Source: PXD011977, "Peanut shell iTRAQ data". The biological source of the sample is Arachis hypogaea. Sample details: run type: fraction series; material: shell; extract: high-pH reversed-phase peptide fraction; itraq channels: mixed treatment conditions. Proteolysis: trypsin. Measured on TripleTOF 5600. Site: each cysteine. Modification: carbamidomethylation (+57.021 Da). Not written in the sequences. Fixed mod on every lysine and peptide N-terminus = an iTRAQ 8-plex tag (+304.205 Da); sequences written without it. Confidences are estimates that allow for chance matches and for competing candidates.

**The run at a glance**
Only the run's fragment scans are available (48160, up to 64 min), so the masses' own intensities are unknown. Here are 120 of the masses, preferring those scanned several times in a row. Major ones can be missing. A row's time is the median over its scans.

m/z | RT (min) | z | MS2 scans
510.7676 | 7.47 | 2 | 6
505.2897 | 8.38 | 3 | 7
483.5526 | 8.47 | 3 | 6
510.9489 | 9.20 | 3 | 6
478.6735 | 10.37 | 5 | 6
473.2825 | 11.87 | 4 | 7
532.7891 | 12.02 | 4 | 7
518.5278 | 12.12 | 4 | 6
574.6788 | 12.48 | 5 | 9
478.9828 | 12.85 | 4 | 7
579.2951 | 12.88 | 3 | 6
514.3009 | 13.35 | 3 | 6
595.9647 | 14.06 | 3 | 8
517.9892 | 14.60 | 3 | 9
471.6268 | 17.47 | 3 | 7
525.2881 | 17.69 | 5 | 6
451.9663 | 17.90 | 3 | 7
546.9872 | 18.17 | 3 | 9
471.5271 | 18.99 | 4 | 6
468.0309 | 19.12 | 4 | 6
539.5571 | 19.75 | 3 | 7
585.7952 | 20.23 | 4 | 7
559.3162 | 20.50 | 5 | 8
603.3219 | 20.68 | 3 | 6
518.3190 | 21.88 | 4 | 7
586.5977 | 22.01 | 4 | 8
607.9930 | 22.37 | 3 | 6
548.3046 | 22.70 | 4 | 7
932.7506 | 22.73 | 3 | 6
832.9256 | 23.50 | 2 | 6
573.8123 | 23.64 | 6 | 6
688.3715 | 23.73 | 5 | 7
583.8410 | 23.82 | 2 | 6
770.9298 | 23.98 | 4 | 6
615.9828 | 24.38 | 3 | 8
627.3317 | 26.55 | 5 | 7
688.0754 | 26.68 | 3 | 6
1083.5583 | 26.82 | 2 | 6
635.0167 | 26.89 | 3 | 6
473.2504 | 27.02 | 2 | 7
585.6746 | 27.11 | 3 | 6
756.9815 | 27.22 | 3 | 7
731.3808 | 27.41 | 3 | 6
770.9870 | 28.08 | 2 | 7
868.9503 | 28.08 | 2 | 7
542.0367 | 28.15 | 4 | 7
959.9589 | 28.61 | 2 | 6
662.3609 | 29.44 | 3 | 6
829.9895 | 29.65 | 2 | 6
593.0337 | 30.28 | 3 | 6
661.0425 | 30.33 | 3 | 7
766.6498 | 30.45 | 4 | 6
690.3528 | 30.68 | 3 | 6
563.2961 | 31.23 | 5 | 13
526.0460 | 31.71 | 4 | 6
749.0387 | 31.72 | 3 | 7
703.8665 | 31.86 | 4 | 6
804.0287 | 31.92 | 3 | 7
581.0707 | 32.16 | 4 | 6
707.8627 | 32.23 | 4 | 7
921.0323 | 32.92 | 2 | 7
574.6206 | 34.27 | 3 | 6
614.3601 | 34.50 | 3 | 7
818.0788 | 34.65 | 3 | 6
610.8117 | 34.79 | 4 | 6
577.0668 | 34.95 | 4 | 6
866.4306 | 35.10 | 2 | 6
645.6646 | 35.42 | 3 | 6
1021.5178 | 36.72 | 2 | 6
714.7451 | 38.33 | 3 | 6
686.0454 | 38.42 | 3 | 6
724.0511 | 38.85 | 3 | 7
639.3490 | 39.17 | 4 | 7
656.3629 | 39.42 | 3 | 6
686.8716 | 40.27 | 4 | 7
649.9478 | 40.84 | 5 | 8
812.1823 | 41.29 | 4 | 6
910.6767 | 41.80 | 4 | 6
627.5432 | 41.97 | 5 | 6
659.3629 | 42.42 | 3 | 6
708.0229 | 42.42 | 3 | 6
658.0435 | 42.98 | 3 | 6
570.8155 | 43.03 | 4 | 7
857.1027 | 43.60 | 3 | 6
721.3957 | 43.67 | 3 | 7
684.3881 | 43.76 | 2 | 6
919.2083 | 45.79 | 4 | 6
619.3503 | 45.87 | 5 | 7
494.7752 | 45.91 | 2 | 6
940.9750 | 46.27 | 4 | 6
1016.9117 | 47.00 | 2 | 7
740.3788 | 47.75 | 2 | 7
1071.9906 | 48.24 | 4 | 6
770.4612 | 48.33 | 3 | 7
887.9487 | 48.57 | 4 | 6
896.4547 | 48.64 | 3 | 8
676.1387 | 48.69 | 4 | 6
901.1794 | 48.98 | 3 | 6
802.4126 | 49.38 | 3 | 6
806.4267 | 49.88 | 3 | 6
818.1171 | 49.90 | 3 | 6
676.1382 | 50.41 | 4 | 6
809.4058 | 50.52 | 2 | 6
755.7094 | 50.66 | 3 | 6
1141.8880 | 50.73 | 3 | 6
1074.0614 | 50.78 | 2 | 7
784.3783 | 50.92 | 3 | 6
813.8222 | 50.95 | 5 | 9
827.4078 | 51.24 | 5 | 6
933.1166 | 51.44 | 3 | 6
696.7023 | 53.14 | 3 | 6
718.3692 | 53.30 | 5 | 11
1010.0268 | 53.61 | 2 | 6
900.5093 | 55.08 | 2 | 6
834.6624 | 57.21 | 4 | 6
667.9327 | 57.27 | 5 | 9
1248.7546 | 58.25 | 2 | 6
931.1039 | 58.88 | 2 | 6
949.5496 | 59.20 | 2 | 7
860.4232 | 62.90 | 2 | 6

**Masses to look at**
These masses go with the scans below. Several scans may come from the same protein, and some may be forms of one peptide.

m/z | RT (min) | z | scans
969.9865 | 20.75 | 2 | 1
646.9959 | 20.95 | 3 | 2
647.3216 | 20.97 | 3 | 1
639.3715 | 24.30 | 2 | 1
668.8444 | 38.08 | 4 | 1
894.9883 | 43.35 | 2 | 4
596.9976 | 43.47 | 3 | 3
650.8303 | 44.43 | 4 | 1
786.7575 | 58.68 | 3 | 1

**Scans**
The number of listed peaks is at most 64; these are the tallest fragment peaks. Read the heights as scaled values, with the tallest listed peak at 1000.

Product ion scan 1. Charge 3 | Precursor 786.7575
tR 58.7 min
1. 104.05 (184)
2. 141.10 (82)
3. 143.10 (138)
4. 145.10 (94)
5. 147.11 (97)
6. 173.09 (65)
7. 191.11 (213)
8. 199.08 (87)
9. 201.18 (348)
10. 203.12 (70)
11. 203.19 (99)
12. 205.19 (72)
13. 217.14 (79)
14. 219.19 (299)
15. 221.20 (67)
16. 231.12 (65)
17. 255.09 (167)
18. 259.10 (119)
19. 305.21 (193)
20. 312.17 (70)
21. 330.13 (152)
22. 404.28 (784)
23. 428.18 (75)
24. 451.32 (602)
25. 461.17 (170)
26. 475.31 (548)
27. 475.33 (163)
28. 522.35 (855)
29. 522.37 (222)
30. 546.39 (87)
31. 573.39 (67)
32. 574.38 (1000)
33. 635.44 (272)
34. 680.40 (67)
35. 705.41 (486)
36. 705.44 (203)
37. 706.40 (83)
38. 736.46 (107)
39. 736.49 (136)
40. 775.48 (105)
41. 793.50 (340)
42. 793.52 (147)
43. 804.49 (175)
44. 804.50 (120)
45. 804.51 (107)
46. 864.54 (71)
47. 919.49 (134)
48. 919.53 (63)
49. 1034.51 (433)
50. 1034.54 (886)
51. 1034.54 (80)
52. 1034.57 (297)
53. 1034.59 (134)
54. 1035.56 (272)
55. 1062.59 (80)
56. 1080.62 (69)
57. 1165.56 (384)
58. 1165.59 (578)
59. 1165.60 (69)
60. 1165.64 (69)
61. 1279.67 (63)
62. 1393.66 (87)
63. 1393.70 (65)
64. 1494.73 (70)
Matches:
  VAVMVDDMIDTAGTIAK	99%
Fragment ions:
1. 104.05 (184) imm. M
2. 141.10 (82) n/a
3. 143.10 (138) n/a
4. 145.10 (94) n/a
5. 147.11 (97) n/a
6. 173.09 (65) n/a
7. 191.11 (213) n/a
8. 199.08 (87) n/a
9. 201.18 (348) n/a
10. 203.12 (70) n/a
11. 203.19 (99) n/a
12. 205.19 (72) n/a
13. 217.14 (79) n/a
14. 219.19 (299) n/a
15. 221.20 (67) n/a
16. 231.12 (65) n/a
17. 255.09 (167) n/a
18. 259.10 (119) n/a
19. 305.21 (193) tag ion
20. 312.17 (70) n/a
21. 330.13 (152) internal VDD
22. 404.28 (784) b1
23. 428.18 (75) n/a
24. 451.32 (602) y1
25. 461.17 (170) internal MVDD
26. 475.31 (548) b2
27. 475.33 (163) n/a
28. 522.35 (855) y2
29. 522.37 (222) n/a
30. 546.39 (87) a3
31. 573.39 (67) n/a
32. 574.38 (1000) b3
33. 635.44 (272) y3
34. 680.40 (67) n/a
35. 705.41 (486) n/a
36. 705.44 (203) b4
37. 706.40 (83) n/a
38. 736.46 (107) n/a
39. 736.49 (136) y4
40. 775.48 (105) y5-H2O
41. 793.50 (340) n/a
42. 793.52 (147) y5
43. 804.49 (175) n/a
44. 804.50 (120) b5
45. 804.51 (107) n/a
46. 864.54 (71) y6
47. 919.49 (134) n/a
48. 919.53 (63) b6
49. 1034.51 (433) n/a
50. 1034.54 (886) n/a
51. 1034.54 (80) b7
52. 1034.57 (297) n/a
53. 1034.59 (134) n/a
54. 1035.56 (272) n/a
55. 1062.59 (80) n/a
56. 1080.62 (69) y8
57. 1165.56 (384) n/a
58. 1165.59 (578) b8
59. 1165.60 (69) n/a
60. 1165.64 (69) n/a
61. 1279.67 (63) n/a
62. 1393.66 (87) n/a
63. 1393.70 (65) b10
64. 1494.73 (70) b11

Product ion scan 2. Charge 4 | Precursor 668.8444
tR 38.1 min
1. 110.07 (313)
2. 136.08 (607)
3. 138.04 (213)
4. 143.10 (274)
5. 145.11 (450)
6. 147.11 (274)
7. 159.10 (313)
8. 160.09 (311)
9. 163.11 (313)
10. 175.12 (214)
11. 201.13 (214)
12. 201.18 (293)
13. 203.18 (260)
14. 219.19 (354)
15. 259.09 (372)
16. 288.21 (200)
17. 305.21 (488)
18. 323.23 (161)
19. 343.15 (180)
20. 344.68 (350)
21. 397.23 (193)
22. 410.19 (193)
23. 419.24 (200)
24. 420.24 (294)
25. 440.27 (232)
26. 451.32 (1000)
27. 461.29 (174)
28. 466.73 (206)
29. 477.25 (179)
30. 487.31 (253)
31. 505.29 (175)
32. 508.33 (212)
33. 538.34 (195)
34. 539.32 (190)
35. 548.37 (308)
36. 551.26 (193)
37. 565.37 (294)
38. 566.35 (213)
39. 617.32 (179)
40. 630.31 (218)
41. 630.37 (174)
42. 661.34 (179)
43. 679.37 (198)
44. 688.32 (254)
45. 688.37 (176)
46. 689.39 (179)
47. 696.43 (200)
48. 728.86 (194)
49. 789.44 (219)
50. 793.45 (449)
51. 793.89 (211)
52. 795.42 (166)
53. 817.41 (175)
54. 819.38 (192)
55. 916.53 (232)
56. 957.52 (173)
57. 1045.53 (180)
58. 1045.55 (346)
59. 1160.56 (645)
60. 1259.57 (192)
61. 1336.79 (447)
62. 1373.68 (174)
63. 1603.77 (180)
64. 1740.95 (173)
Matches:
  DMHMLLDVNTEIYPMNK	99%
Fragment ions:
1. 110.07 (313) imm. H
2. 136.08 (607) n/a
3. 138.04 (213) n/a
4. 143.10 (274) n/a
5. 145.11 (450) n/a
6. 147.11 (274) n/a
7. 159.10 (313) n/a
8. 160.09 (311) n/a
9. 163.11 (313) n/a
10. 175.12 (214) n/a
11. 201.13 (214) n/a
12. 201.18 (293) n/a
13. 203.18 (260) n/a
14. 219.19 (354) n/a
15. 259.09 (372) n/a
16. 288.21 (200) n/a
17. 305.21 (488) tag ion
18. 323.23 (161) n/a
19. 343.15 (180) n/a
20. 344.68 (350) b3 2+
21. 397.23 (193) y4 2+
22. 410.19 (193) b4 2+
23. 419.24 (200) n/a
24. 420.24 (294) b1
25. 440.27 (232) n/a
26. 451.32 (1000) y1
27. 461.29 (174) n/a
28. 466.73 (206) b5 2+
29. 477.25 (179) n/a
30. 487.31 (253) n/a
31. 505.29 (175) n/a
32. 508.33 (212) n/a
33. 538.34 (195) n/a
34. 539.32 (190) n/a
35. 548.37 (308) n/a
36. 551.26 (193) n/a
37. 565.37 (294) y2
38. 566.35 (213) n/a
39. 617.32 (179) n/a
40. 630.31 (218) n/a
41. 630.37 (174) n/a
42. 661.34 (179) n/a
43. 679.37 (198) y3-NH3
44. 688.32 (254) n/a
45. 688.37 (176) n/a
46. 689.39 (179) n/a
47. 696.43 (200) n/a
48. 728.86 (194) b10-H2O 2+
49. 789.44 (219) n/a
50. 793.45 (449) y4
51. 793.89 (211) b11-NH3 2+
52. 795.42 (166) n/a
53. 817.41 (175) n/a
54. 819.38 (192) b4
55. 916.53 (232) n/a
56. 957.52 (173) n/a
57. 1045.53 (180) b15-H2O 2+
58. 1045.55 (346) b6
59. 1160.56 (645) b7
60. 1259.57 (192) n/a
61. 1336.79 (447) n/a
62. 1373.68 (174) b9
63. 1603.77 (180) b11
64. 1740.95 (173) y12

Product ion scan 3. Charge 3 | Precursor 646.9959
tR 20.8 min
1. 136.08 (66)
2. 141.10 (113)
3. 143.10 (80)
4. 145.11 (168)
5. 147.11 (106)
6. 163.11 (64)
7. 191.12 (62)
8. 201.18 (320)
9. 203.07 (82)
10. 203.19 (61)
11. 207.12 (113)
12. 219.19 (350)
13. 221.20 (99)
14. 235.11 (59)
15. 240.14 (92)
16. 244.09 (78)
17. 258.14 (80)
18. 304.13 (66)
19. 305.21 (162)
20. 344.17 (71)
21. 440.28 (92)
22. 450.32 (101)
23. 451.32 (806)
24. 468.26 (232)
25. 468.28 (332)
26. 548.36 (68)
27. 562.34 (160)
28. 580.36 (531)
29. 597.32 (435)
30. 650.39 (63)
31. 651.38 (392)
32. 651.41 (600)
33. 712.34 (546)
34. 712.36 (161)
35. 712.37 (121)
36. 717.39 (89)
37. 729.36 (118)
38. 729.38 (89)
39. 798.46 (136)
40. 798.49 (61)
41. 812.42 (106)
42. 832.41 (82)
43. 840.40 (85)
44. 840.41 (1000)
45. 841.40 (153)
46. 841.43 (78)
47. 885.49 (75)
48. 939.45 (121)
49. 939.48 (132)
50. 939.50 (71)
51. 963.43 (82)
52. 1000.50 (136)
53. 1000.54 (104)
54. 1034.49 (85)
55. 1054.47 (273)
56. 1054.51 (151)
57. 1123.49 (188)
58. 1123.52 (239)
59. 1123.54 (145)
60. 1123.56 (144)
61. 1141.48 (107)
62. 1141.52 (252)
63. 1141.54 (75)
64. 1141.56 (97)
Matches:
  YEDQVDSFAEK	99%
Fragment ions:
1. 136.08 (66) imm. Y
2. 141.10 (113) n/a
3. 143.10 (80) n/a
4. 145.11 (168) n/a
5. 147.11 (106) n/a
6. 163.11 (64) n/a
7. 191.12 (62) n/a
8. 201.18 (320) n/a
9. 203.07 (82) n/a
10. 203.19 (61) n/a
11. 207.12 (113) n/a
12. 219.19 (350) n/a
13. 221.20 (99) n/a
14. 235.11 (59) internal SF
15. 240.14 (92) n/a
16. 244.09 (78) internal DQ
17. 258.14 (80) n/a
18. 304.13 (66) n/a
19. 305.21 (162) tag ion
20. 344.17 (71) n/a
21. 440.28 (92) a1
22. 450.32 (101) n/a
23. 451.32 (806) y1
24. 468.26 (232) n/a
25. 468.28 (332) b1
26. 548.36 (68) n/a
27. 562.34 (160) y2-H2O
28. 580.36 (531) y2
29. 597.32 (435) b2
30. 650.39 (63) n/a
31. 651.38 (392) n/a
32. 651.41 (600) y3
33. 712.34 (546) b3
34. 712.36 (161) n/a
35. 712.37 (121) n/a
36. 717.39 (89) n/a
37. 729.36 (118) n/a
38. 729.38 (89) n/a
39. 798.46 (136) y4
40. 798.49 (61) n/a
41. 812.42 (106) n/a
42. 832.41 (82) n/a
43. 840.40 (85) n/a
44. 840.41 (1000) b4
45. 841.40 (153) n/a
46. 841.43 (78) n/a
47. 885.49 (75) y5
48. 939.45 (121) n/a
49. 939.48 (132) b5
50. 939.50 (71) n/a
51. 963.43 (82) n/a
52. 1000.50 (136) n/a
53. 1000.54 (104) y6
54. 1034.49 (85) n/a
55. 1054.47 (273) n/a
56. 1054.51 (151) b6
57. 1123.49 (188) n/a
58. 1123.52 (239) b7-H2O
59. 1123.54 (145) n/a
60. 1123.56 (144) n/a
61. 1141.48 (107) n/a
62. 1141.52 (252) n/a
63. 1141.54 (75) b7
64. 1141.56 (97) n/a

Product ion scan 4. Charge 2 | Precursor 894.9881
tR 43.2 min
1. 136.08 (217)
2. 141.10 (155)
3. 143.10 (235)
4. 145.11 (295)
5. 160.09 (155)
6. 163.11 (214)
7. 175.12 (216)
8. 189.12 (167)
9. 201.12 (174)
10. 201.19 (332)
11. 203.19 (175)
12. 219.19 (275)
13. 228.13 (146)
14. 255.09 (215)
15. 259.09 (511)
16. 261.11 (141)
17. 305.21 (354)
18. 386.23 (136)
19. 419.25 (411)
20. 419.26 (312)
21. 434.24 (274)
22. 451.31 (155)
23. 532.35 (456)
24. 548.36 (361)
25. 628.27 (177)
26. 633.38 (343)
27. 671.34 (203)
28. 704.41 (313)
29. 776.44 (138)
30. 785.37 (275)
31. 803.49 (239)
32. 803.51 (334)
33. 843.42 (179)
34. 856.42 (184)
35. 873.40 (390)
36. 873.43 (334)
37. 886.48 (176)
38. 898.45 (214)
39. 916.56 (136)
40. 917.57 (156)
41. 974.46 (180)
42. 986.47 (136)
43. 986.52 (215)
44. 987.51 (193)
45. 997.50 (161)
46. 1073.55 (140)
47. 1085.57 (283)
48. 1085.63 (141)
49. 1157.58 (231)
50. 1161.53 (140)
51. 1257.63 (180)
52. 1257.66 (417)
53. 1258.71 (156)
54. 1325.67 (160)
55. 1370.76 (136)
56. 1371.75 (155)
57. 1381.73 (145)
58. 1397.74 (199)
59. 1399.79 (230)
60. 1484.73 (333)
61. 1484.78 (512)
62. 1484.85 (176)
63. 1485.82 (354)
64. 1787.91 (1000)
Matches:
  NITAVIPYFGYAR	99%
Fragment ions:
1. 136.08 (217) n/a
2. 141.10 (155) n/a
3. 143.10 (235) n/a
4. 145.11 (295) n/a
5. 160.09 (155) n/a
6. 163.11 (214) n/a
7. 175.12 (216) y1
8. 189.12 (167) n/a
9. 201.12 (174) n/a
10. 201.19 (332) n/a
11. 203.19 (175) n/a
12. 219.19 (275) n/a
13. 228.13 (146) n/a
14. 255.09 (215) n/a
15. 259.09 (511) n/a
16. 261.11 (141) n/a
17. 305.21 (354) tag ion
18. 386.23 (136) n/a
19. 419.25 (411) b1
20. 419.26 (312) n/a
21. 434.24 (274) n/a
22. 451.31 (155) n/a
23. 532.35 (456) b2
24. 548.36 (361) n/a
25. 628.27 (177) internal PYFGY
26. 633.38 (343) b3
27. 671.34 (203) n/a
28. 704.41 (313) n/a
29. 776.44 (138) n/a
30. 785.37 (275) n/a
31. 803.49 (239) b5
32. 803.51 (334) n/a
33. 843.42 (179) n/a
34. 856.42 (184) n/a
35. 873.40 (390) n/a
36. 873.43 (334) y7
37. 886.48 (176) parent-NH3 2+
38. 898.45 (214) n/a
39. 916.56 (136) n/a
40. 917.57 (156) n/a
41. 974.46 (180) n/a
42. 986.47 (136) n/a
43. 986.52 (215) y8
44. 987.51 (193) n/a
45. 997.50 (161) n/a
46. 1073.55 (140) n/a
47. 1085.57 (283) y9
48. 1085.63 (141) n/a
49. 1157.58 (231) n/a
50. 1161.53 (140) n/a
51. 1257.63 (180) n/a
52. 1257.66 (417) y11
53. 1258.71 (156) n/a
54. 1325.67 (160) n/a
55. 1370.76 (136) y12
56. 1371.75 (155) n/a
57. 1381.73 (145) n/a
58. 1397.74 (199) n/a
59. 1399.79 (230) n/a
60. 1484.73 (333) n/a
61. 1484.78 (512) n/a
62. 1484.85 (176) n/a
63. 1485.82 (354) n/a
64. 1787.91 (1000) n/a

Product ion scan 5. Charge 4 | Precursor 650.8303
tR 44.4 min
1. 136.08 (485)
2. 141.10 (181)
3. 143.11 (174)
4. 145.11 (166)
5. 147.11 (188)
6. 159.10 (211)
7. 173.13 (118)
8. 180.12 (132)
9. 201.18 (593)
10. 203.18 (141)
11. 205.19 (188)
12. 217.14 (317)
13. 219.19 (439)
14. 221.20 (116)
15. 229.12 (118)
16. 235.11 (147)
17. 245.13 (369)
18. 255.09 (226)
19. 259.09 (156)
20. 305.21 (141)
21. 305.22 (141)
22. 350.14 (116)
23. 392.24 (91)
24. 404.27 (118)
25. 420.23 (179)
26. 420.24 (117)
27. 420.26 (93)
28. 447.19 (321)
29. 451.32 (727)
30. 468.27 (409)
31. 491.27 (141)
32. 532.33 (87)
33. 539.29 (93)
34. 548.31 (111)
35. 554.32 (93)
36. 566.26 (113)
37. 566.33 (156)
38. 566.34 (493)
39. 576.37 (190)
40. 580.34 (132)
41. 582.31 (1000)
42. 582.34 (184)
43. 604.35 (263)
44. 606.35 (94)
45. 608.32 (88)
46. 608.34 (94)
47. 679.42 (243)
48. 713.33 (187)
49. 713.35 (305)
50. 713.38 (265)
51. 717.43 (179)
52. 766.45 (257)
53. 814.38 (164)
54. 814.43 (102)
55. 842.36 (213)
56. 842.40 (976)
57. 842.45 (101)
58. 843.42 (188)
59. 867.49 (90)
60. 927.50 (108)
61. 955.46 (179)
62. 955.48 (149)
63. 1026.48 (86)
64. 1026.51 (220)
Matches:
  YNMELAPFSDFNTSLDK	99%
Fragment ions:
1. 136.08 (485) imm. Y
2. 141.10 (181) n/a
3. 143.11 (174) n/a
4. 145.11 (166) n/a
5. 147.11 (188) n/a
6. 159.10 (211) n/a
7. 173.13 (118) n/a
8. 180.12 (132) n/a
9. 201.18 (593) n/a
10. 203.18 (141) n/a
11. 205.19 (188) n/a
12. 217.14 (317) n/a
13. 219.19 (439) n/a
14. 221.20 (116) n/a
15. 229.12 (118) n/a
16. 235.11 (147) n/a
17. 245.13 (369) n/a
18. 255.09 (226) n/a
19. 259.09 (156) n/a
20. 305.21 (141) n/a
21. 305.22 (141) n/a
22. 350.14 (116) n/a
23. 392.24 (91) n/a
24. 404.27 (118) n/a
25. 420.23 (179) n/a
26. 420.24 (117) n/a
27. 420.26 (93) n/a
28. 447.19 (321) n/a
29. 451.32 (727) y1
30. 468.27 (409) b1
31. 491.27 (141) y6 2+
32. 532.33 (87) n/a
33. 539.29 (93) n/a
34. 548.31 (111) n/a
35. 554.32 (93) a2
36. 566.26 (113) n/a
37. 566.33 (156) n/a
38. 566.34 (493) y2
39. 576.37 (190) n/a
40. 580.34 (132) n/a
41. 582.31 (1000) b2
42. 582.34 (184) n/a
43. 604.35 (263) n/a
44. 606.35 (94) n/a
45. 608.32 (88) n/a
46. 608.34 (94) n/a
47. 679.42 (243) y3
48. 713.33 (187) n/a
49. 713.35 (305) b3
50. 713.38 (265) n/a
51. 717.43 (179) n/a
52. 766.45 (257) y4
53. 814.38 (164) n/a
54. 814.43 (102) y12-H2O 2+
55. 842.36 (213) n/a
56. 842.40 (976) b4
57. 842.45 (101) n/a
58. 843.42 (188) n/a
59. 867.49 (90) y5
60. 927.50 (108) n/a
61. 955.46 (179) n/a
62. 955.48 (149) b5
63. 1026.48 (86) n/a
64. 1026.51 (220) b6

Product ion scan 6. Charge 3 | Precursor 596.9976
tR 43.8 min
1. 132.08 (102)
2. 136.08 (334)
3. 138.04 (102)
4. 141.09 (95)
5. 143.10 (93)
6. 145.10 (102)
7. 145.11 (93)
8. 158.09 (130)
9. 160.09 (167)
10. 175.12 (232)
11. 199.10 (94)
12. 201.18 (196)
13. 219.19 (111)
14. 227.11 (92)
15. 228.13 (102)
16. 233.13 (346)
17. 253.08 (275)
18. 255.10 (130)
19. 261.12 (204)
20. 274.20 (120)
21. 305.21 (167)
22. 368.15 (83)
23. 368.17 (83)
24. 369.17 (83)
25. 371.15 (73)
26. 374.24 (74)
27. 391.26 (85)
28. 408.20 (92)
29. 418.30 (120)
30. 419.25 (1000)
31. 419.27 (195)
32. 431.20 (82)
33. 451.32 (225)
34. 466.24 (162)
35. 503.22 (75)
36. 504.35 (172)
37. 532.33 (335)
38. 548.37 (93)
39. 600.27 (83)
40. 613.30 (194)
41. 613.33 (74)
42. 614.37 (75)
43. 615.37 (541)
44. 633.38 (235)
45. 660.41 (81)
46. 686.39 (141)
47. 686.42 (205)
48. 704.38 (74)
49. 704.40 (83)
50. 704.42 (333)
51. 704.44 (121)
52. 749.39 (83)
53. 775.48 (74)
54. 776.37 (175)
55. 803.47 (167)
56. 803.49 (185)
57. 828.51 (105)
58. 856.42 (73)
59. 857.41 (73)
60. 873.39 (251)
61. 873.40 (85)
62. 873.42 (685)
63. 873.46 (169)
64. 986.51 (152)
The same neutral mass as scan 4, in a different charge state. The peaks in common include that scan's b3, b5, y1, y7 and y8.
Matches:
  NITAVIPYFGYAR	99%
Fragment ions:
1. 132.08 (102) n/a
2. 136.08 (334) imm. Y
3. 138.04 (102) n/a
4. 141.09 (95) n/a
5. 143.10 (93) n/a
6. 145.10 (102) n/a
7. 145.11 (93) n/a
8. 158.09 (130) y1-NH3
9. 160.09 (167) n/a
10. 175.12 (232) y1
11. 199.10 (94) n/a
12. 201.18 (196) n/a
13. 219.19 (111) n/a
14. 227.11 (92) n/a
15. 228.13 (102) n/a
16. 233.13 (346) n/a
17. 253.08 (275) n/a
18. 255.10 (130) n/a
19. 261.12 (204) n/a
20. 274.20 (120) n/a
21. 305.21 (167) tag ion
22. 368.15 (83) n/a
23. 368.17 (83) n/a
24. 369.17 (83) n/a
25. 371.15 (73) n/a
26. 374.24 (74) n/a
27. 391.26 (85) a1
28. 408.20 (92) n/a
29. 418.30 (120) n/a
30. 419.25 (1000) n/a
31. 419.27 (195) n/a
32. 431.20 (82) n/a
33. 451.32 (225) n/a
34. 466.24 (162) y4
35. 503.22 (75) n/a
36. 504.35 (172) a2
37. 532.33 (335) b2
38. 548.37 (93) n/a
39. 600.27 (83) n/a
40. 613.30 (194) y5
41. 613.33 (74) n/a
42. 614.37 (75) n/a
43. 615.37 (541) b3-H2O
44. 633.38 (235) b3
45. 660.41 (81) n/a
46. 686.39 (141) n/a
47. 686.42 (205) b4-H2O
48. 704.38 (74) n/a
49. 704.40 (83) n/a
50. 704.42 (333) b4
51. 704.44 (121) n/a
52. 749.39 (83) n/a
53. 775.48 (74) n/a
54. 776.37 (175) y6
55. 803.47 (167) n/a
56. 803.49 (185) b5
57. 828.51 (105) n/a
58. 856.42 (73) n/a
59. 857.41 (73) n/a
60. 873.39 (251) n/a
61. 873.40 (85) n/a
62. 873.42 (685) y7
63. 873.46 (169) n/a
64. 986.51 (152) y8

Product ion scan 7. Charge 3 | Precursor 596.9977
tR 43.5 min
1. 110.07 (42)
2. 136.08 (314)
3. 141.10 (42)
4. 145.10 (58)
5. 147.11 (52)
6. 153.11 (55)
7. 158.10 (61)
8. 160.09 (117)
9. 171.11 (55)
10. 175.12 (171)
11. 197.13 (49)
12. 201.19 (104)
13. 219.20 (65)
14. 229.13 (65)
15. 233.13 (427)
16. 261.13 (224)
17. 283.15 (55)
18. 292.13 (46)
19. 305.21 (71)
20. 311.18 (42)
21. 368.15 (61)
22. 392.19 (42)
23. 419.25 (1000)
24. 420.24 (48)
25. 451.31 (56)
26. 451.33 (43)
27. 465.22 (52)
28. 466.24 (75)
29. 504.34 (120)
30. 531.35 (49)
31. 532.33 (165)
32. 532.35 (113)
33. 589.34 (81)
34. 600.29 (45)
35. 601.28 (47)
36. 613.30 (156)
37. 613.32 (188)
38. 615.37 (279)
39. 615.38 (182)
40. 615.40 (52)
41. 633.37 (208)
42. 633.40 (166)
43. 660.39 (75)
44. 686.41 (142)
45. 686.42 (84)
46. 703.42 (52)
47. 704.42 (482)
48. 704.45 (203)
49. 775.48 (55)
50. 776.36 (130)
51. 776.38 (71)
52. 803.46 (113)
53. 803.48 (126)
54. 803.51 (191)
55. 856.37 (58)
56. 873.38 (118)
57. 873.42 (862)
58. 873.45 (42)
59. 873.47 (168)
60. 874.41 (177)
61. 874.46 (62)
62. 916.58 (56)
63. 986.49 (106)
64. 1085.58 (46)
The same precursor as scan 6 and at about the same time. Recurring here: scan 6's b4, b5, y1, y4, y5, y6, y7 and y8.
Matches:
  NITAVIPYFGYAR	99%
Fragment ions:
1. 110.07 (42) n/a
2. 136.08 (314) imm. Y
3. 141.10 (42) n/a
4. 145.10 (58) n/a
5. 147.11 (52) n/a
6. 153.11 (55) n/a
7. 158.10 (61) y1-NH3
8. 160.09 (117) n/a
9. 171.11 (55) n/a
10. 175.12 (171) y1
11. 197.13 (49) n/a
12. 201.19 (104) n/a
13. 219.20 (65) n/a
14. 229.13 (65) y2-NH3
15. 233.13 (427) n/a
16. 261.13 (224) n/a
17. 283.15 (55) n/a
18. 292.13 (46) internal GYA
19. 305.21 (71) tag ion
20. 311.18 (42) n/a
21. 368.15 (61) n/a
22. 392.19 (42) y3-NH3
23. 419.25 (1000) b1
24. 420.24 (48) n/a
25. 451.31 (56) n/a
26. 451.33 (43) n/a
27. 465.22 (52) n/a
28. 466.24 (75) y4
29. 504.34 (120) a2
30. 531.35 (49) n/a
31. 532.33 (165) n/a
32. 532.35 (113) b2
33. 589.34 (81) n/a
34. 600.29 (45) n/a
35. 601.28 (47) n/a
36. 613.30 (156) y5
37. 613.32 (188) n/a
38. 615.37 (279) n/a
39. 615.38 (182) b3-H2O
40. 615.40 (52) n/a
41. 633.37 (208) n/a
42. 633.40 (166) b3
43. 660.39 (75) n/a
44. 686.41 (142) n/a
45. 686.42 (84) b4-H2O
46. 703.42 (52) n/a
47. 704.42 (482) b4
48. 704.45 (203) n/a
49. 775.48 (55) n/a
50. 776.36 (130) y6
51. 776.38 (71) n/a
52. 803.46 (113) n/a
53. 803.48 (126) b5
54. 803.51 (191) n/a
55. 856.37 (58) n/a
56. 873.38 (118) n/a
57. 873.42 (862) y7
58. 873.45 (42) n/a
59. 873.47 (168) n/a
60. 874.41 (177) n/a
61. 874.46 (62) n/a
62. 916.58 (56) b6
63. 986.49 (106) y8
64. 1085.58 (46) y9

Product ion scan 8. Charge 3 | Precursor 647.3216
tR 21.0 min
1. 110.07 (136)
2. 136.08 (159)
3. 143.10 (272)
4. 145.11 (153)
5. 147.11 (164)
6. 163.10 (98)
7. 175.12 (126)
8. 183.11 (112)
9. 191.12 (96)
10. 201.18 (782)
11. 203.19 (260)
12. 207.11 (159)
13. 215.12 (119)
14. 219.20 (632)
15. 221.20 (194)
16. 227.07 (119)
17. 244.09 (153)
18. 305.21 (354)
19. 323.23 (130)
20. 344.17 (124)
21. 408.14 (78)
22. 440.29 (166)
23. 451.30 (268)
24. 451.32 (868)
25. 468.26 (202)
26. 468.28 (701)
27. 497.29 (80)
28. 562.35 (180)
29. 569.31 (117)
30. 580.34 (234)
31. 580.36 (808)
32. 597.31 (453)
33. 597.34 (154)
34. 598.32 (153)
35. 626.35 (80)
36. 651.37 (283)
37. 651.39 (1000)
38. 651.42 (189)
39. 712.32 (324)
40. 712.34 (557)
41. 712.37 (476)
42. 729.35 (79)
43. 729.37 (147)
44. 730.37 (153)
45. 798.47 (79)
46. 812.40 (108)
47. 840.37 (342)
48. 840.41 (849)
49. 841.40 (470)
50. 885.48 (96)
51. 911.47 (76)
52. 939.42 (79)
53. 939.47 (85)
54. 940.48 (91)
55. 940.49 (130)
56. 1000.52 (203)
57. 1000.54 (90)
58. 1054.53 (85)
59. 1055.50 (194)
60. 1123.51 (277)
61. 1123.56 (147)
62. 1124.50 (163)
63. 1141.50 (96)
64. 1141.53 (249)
Matches:
  YEDQVDSFAEK selected as M+1	90%
Fragment ions:
1. 110.07 (136) n/a
2. 136.08 (159) imm. Y
3. 143.10 (272) n/a
4. 145.11 (153) n/a
5. 147.11 (164) n/a
6. 163.10 (98) n/a
7. 175.12 (126) n/a
8. 183.11 (112) n/a
9. 191.12 (96) n/a
10. 201.18 (782) n/a
11. 203.19 (260) n/a
12. 207.11 (159) n/a
13. 215.12 (119) n/a
14. 219.20 (632) n/a
15. 221.20 (194) n/a
16. 227.07 (119) n/a
17. 244.09 (153) internal DQ
18. 305.21 (354) tag ion
19. 323.23 (130) n/a
20. 344.17 (124) n/a
21. 408.14 (78) n/a
22. 440.29 (166) a1
23. 451.30 (268) n/a
24. 451.32 (868) y1
25. 468.26 (202) n/a
26. 468.28 (701) b1
27. 497.29 (80) n/a
28. 562.35 (180) y2-H2O
29. 569.31 (117) a2
30. 580.34 (234) n/a
31. 580.36 (808) y2
32. 597.31 (453) b2
33. 597.34 (154) n/a
34. 598.32 (153) n/a
35. 626.35 (80) n/a
36. 651.37 (283) n/a
37. 651.39 (1000) y3
38. 651.42 (189) n/a
39. 712.32 (324) n/a
40. 712.34 (557) b3
41. 712.37 (476) n/a
42. 729.35 (79) n/a
43. 729.37 (147) n/a
44. 730.37 (153) n/a
45. 798.47 (79) y4
46. 812.40 (108) n/a
47. 840.37 (342) n/a
48. 840.41 (849) b4
49. 841.40 (470) n/a
50. 885.48 (96) y5
51. 911.47 (76) a5
52. 939.42 (79) n/a
53. 939.47 (85) b5
54. 940.48 (91) b5 isotope
55. 940.49 (130) n/a
56. 1000.52 (203) y6
57. 1000.54 (90) n/a
58. 1054.53 (85) n/a
59. 1055.50 (194) n/a
60. 1123.51 (277) b7-H2O
61. 1123.56 (147) n/a
62. 1124.50 (163) b7-NH3
63. 1141.50 (96) n/a
64. 1141.53 (249) b7

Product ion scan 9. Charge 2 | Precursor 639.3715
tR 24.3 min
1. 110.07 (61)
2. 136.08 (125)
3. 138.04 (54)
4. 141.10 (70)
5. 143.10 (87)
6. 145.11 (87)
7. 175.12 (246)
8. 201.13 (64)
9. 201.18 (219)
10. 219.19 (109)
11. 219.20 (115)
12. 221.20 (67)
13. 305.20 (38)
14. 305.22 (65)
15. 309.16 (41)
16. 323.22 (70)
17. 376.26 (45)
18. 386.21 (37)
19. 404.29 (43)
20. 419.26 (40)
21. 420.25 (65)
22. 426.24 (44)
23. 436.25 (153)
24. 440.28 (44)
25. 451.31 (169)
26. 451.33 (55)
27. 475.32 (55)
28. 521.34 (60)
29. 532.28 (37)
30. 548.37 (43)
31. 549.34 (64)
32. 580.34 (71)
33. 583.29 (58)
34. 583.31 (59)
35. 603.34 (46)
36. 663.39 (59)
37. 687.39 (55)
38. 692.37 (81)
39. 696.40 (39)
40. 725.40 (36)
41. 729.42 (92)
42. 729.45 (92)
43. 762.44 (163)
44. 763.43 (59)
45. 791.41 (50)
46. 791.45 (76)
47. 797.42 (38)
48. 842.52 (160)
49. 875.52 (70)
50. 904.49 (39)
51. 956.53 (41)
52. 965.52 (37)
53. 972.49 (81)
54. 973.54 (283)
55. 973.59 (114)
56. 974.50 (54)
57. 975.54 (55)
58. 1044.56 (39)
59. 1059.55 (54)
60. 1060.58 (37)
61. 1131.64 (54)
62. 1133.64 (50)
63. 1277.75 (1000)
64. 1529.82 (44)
Matches:
  MIGGVLVER	99%
Fragment ions:
1. 110.07 (61) n/a
2. 136.08 (125) n/a
3. 138.04 (54) n/a
4. 141.10 (70) n/a
5. 143.10 (87) n/a
6. 145.11 (87) n/a
7. 175.12 (246) y1
8. 201.13 (64) n/a
9. 201.18 (219) n/a
10. 219.19 (109) n/a
11. 219.20 (115) n/a
12. 221.20 (67) n/a
13. 305.20 (38) n/a
14. 305.22 (65) n/a
15. 309.16 (41) n/a
16. 323.22 (70) n/a
17. 376.26 (45) n/a
18. 386.21 (37) y3-NH3
19. 404.29 (43) n/a
20. 419.26 (40) n/a
21. 420.25 (65) n/a
22. 426.24 (44) n/a
23. 436.25 (153) b1
24. 440.28 (44) n/a
25. 451.31 (169) n/a
26. 451.33 (55) n/a
27. 475.32 (55) n/a
28. 521.34 (60) a2
29. 532.28 (37) n/a
30. 548.37 (43) n/a
31. 549.34 (64) b2
32. 580.34 (71) n/a
33. 583.29 (58) n/a
34. 583.31 (59) n/a
35. 603.34 (46) n/a
36. 663.39 (59) b4
37. 687.39 (55) n/a
38. 692.37 (81) n/a
39. 696.40 (39) n/a
40. 725.40 (36) n/a
41. 729.42 (92) y7
42. 729.45 (92) n/a
43. 762.44 (163) b5
44. 763.43 (59) n/a
45. 791.41 (50) n/a
46. 791.45 (76) n/a
47. 797.42 (38) n/a
48. 842.52 (160) y8
49. 875.52 (70) b6
50. 904.49 (39) n/a
51. 956.53 (41) n/a
52. 965.52 (37) n/a
53. 972.49 (81) n/a
54. 973.54 (283) n/a
55. 973.59 (114) n/a
56. 974.50 (54) n/a
57. 975.54 (55) n/a
58. 1044.56 (39) n/a
59. 1059.55 (54) n/a
60. 1060.58 (37) n/a
61. 1131.64 (54) n/a
62. 1133.64 (50) n/a
63. 1277.75 (1000) parent
64. 1529.82 (44) n/a

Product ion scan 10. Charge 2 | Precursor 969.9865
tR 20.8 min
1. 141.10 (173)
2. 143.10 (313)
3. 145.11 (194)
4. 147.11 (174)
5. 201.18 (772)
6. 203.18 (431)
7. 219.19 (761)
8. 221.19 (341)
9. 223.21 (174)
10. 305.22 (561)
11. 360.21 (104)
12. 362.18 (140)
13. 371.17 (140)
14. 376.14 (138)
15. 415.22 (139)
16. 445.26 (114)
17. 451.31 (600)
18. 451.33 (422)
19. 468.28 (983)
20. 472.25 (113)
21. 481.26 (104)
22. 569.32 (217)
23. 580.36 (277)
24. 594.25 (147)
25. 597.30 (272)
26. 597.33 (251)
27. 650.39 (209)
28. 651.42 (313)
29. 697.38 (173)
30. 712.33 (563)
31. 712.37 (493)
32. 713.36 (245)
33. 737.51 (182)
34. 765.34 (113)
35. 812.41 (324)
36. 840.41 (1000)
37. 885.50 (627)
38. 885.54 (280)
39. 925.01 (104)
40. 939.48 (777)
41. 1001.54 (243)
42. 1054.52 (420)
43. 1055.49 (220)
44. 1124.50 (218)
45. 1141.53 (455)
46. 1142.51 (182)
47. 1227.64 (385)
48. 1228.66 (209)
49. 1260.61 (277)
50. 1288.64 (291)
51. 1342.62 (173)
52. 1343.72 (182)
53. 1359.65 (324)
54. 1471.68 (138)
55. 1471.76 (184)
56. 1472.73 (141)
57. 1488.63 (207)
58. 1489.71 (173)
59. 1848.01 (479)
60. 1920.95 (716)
The same neutral mass as scan 3, at another charge and at about the same time. The peaks in common include scan 3's b3, b4, b5, b6, b7, y1, y2 and y5.
Matches:
  YEDQVDSFAEK	99%
Fragment ions:
1. 141.10 (173) n/a
2. 143.10 (313) n/a
3. 145.11 (194) n/a
4. 147.11 (174) n/a
5. 201.18 (772) n/a
6. 203.18 (431) n/a
7. 219.19 (761) n/a
8. 221.19 (341) n/a
9. 223.21 (174) n/a
10. 305.22 (561) tag ion
11. 360.21 (104) n/a
12. 362.18 (140) n/a
13. 371.17 (140) n/a
14. 376.14 (138) n/a
15. 415.22 (139) n/a
16. 445.26 (114) n/a
17. 451.31 (600) y1
18. 451.33 (422) n/a
19. 468.28 (983) b1
20. 472.25 (113) n/a
21. 481.26 (104) n/a
22. 569.32 (217) a2
23. 580.36 (277) y2
24. 594.25 (147) n/a
25. 597.30 (272) n/a
26. 597.33 (251) b2
27. 650.39 (209) n/a
28. 651.42 (313) n/a
29. 697.38 (173) n/a
30. 712.33 (563) b3
31. 712.37 (493) n/a
32. 713.36 (245) n/a
33. 737.51 (182) n/a
34. 765.34 (113) n/a
35. 812.41 (324) a4
36. 840.41 (1000) b4
37. 885.50 (627) y5
38. 885.54 (280) n/a
39. 925.01 (104) n/a
40. 939.48 (777) b5
41. 1001.54 (243) n/a
42. 1054.52 (420) b6
43. 1055.49 (220) n/a
44. 1124.50 (218) b7-NH3
45. 1141.53 (455) b7
46. 1142.51 (182) n/a
47. 1227.64 (385) y8
48. 1228.66 (209) n/a
49. 1260.61 (277) n/a
50. 1288.64 (291) n/a
51. 1342.62 (173) b9-NH3
52. 1343.72 (182) n/a
53. 1359.65 (324) b9
54. 1471.68 (138) b10-NH3
55. 1471.76 (184) n/a
56. 1472.73 (141) n/a
57. 1488.63 (207) n/a
58. 1489.71 (173) n/a
59. 1848.01 (479) n/a
60. 1920.95 (716) n/a

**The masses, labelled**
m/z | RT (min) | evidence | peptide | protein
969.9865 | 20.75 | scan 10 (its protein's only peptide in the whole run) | YEDQVDSFAEK | Reticulon-like protein (A0A445DU07) (rests on one peptide)
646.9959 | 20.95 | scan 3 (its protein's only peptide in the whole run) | YEDQVDSFAEK | Reticulon-like protein (A0A445DU07) (rests on one peptide)
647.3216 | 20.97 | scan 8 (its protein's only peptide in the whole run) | YEDQVDSFAEK selected as M+1 | Reticulon-like protein (A0A445DU07) (rests on one peptide)
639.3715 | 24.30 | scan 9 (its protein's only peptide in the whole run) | MIGGVLVER | Prefoldin subunit 2 (A0A445CHA5) (rests on one peptide)
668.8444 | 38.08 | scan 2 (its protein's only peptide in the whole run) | DMHMLLDVNTEIYPMNK | Uncharacterized protein (A0A444XYN1) (rests on one peptide)
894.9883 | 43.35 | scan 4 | NITAVIPYFGYAR | ribose-phosphate diphosphokinase (A0A445EIR7)
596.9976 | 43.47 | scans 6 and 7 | NITAVIPYFGYAR | ribose-phosphate diphosphokinase (A0A445EIR7)
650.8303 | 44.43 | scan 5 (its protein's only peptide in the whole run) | YNMELAPFSDFNTSLDK | Enoyl-[acyl-carrier-protein] reductase, mitochondrial (A0A445BVQ2) (rests on one peptide)
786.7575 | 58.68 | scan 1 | VAVMVDDMIDTAGTIAK | ribose-phosphate diphosphokinase (A0A445EIR7)

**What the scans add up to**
- Scans 1, 4, 6 and 7: 2 peptides of ribose-phosphate diphosphokinase (Ahy_A02g009996, A0A445EIR7). These scans cover residues 171-183 and 303-319 of its 407 residues.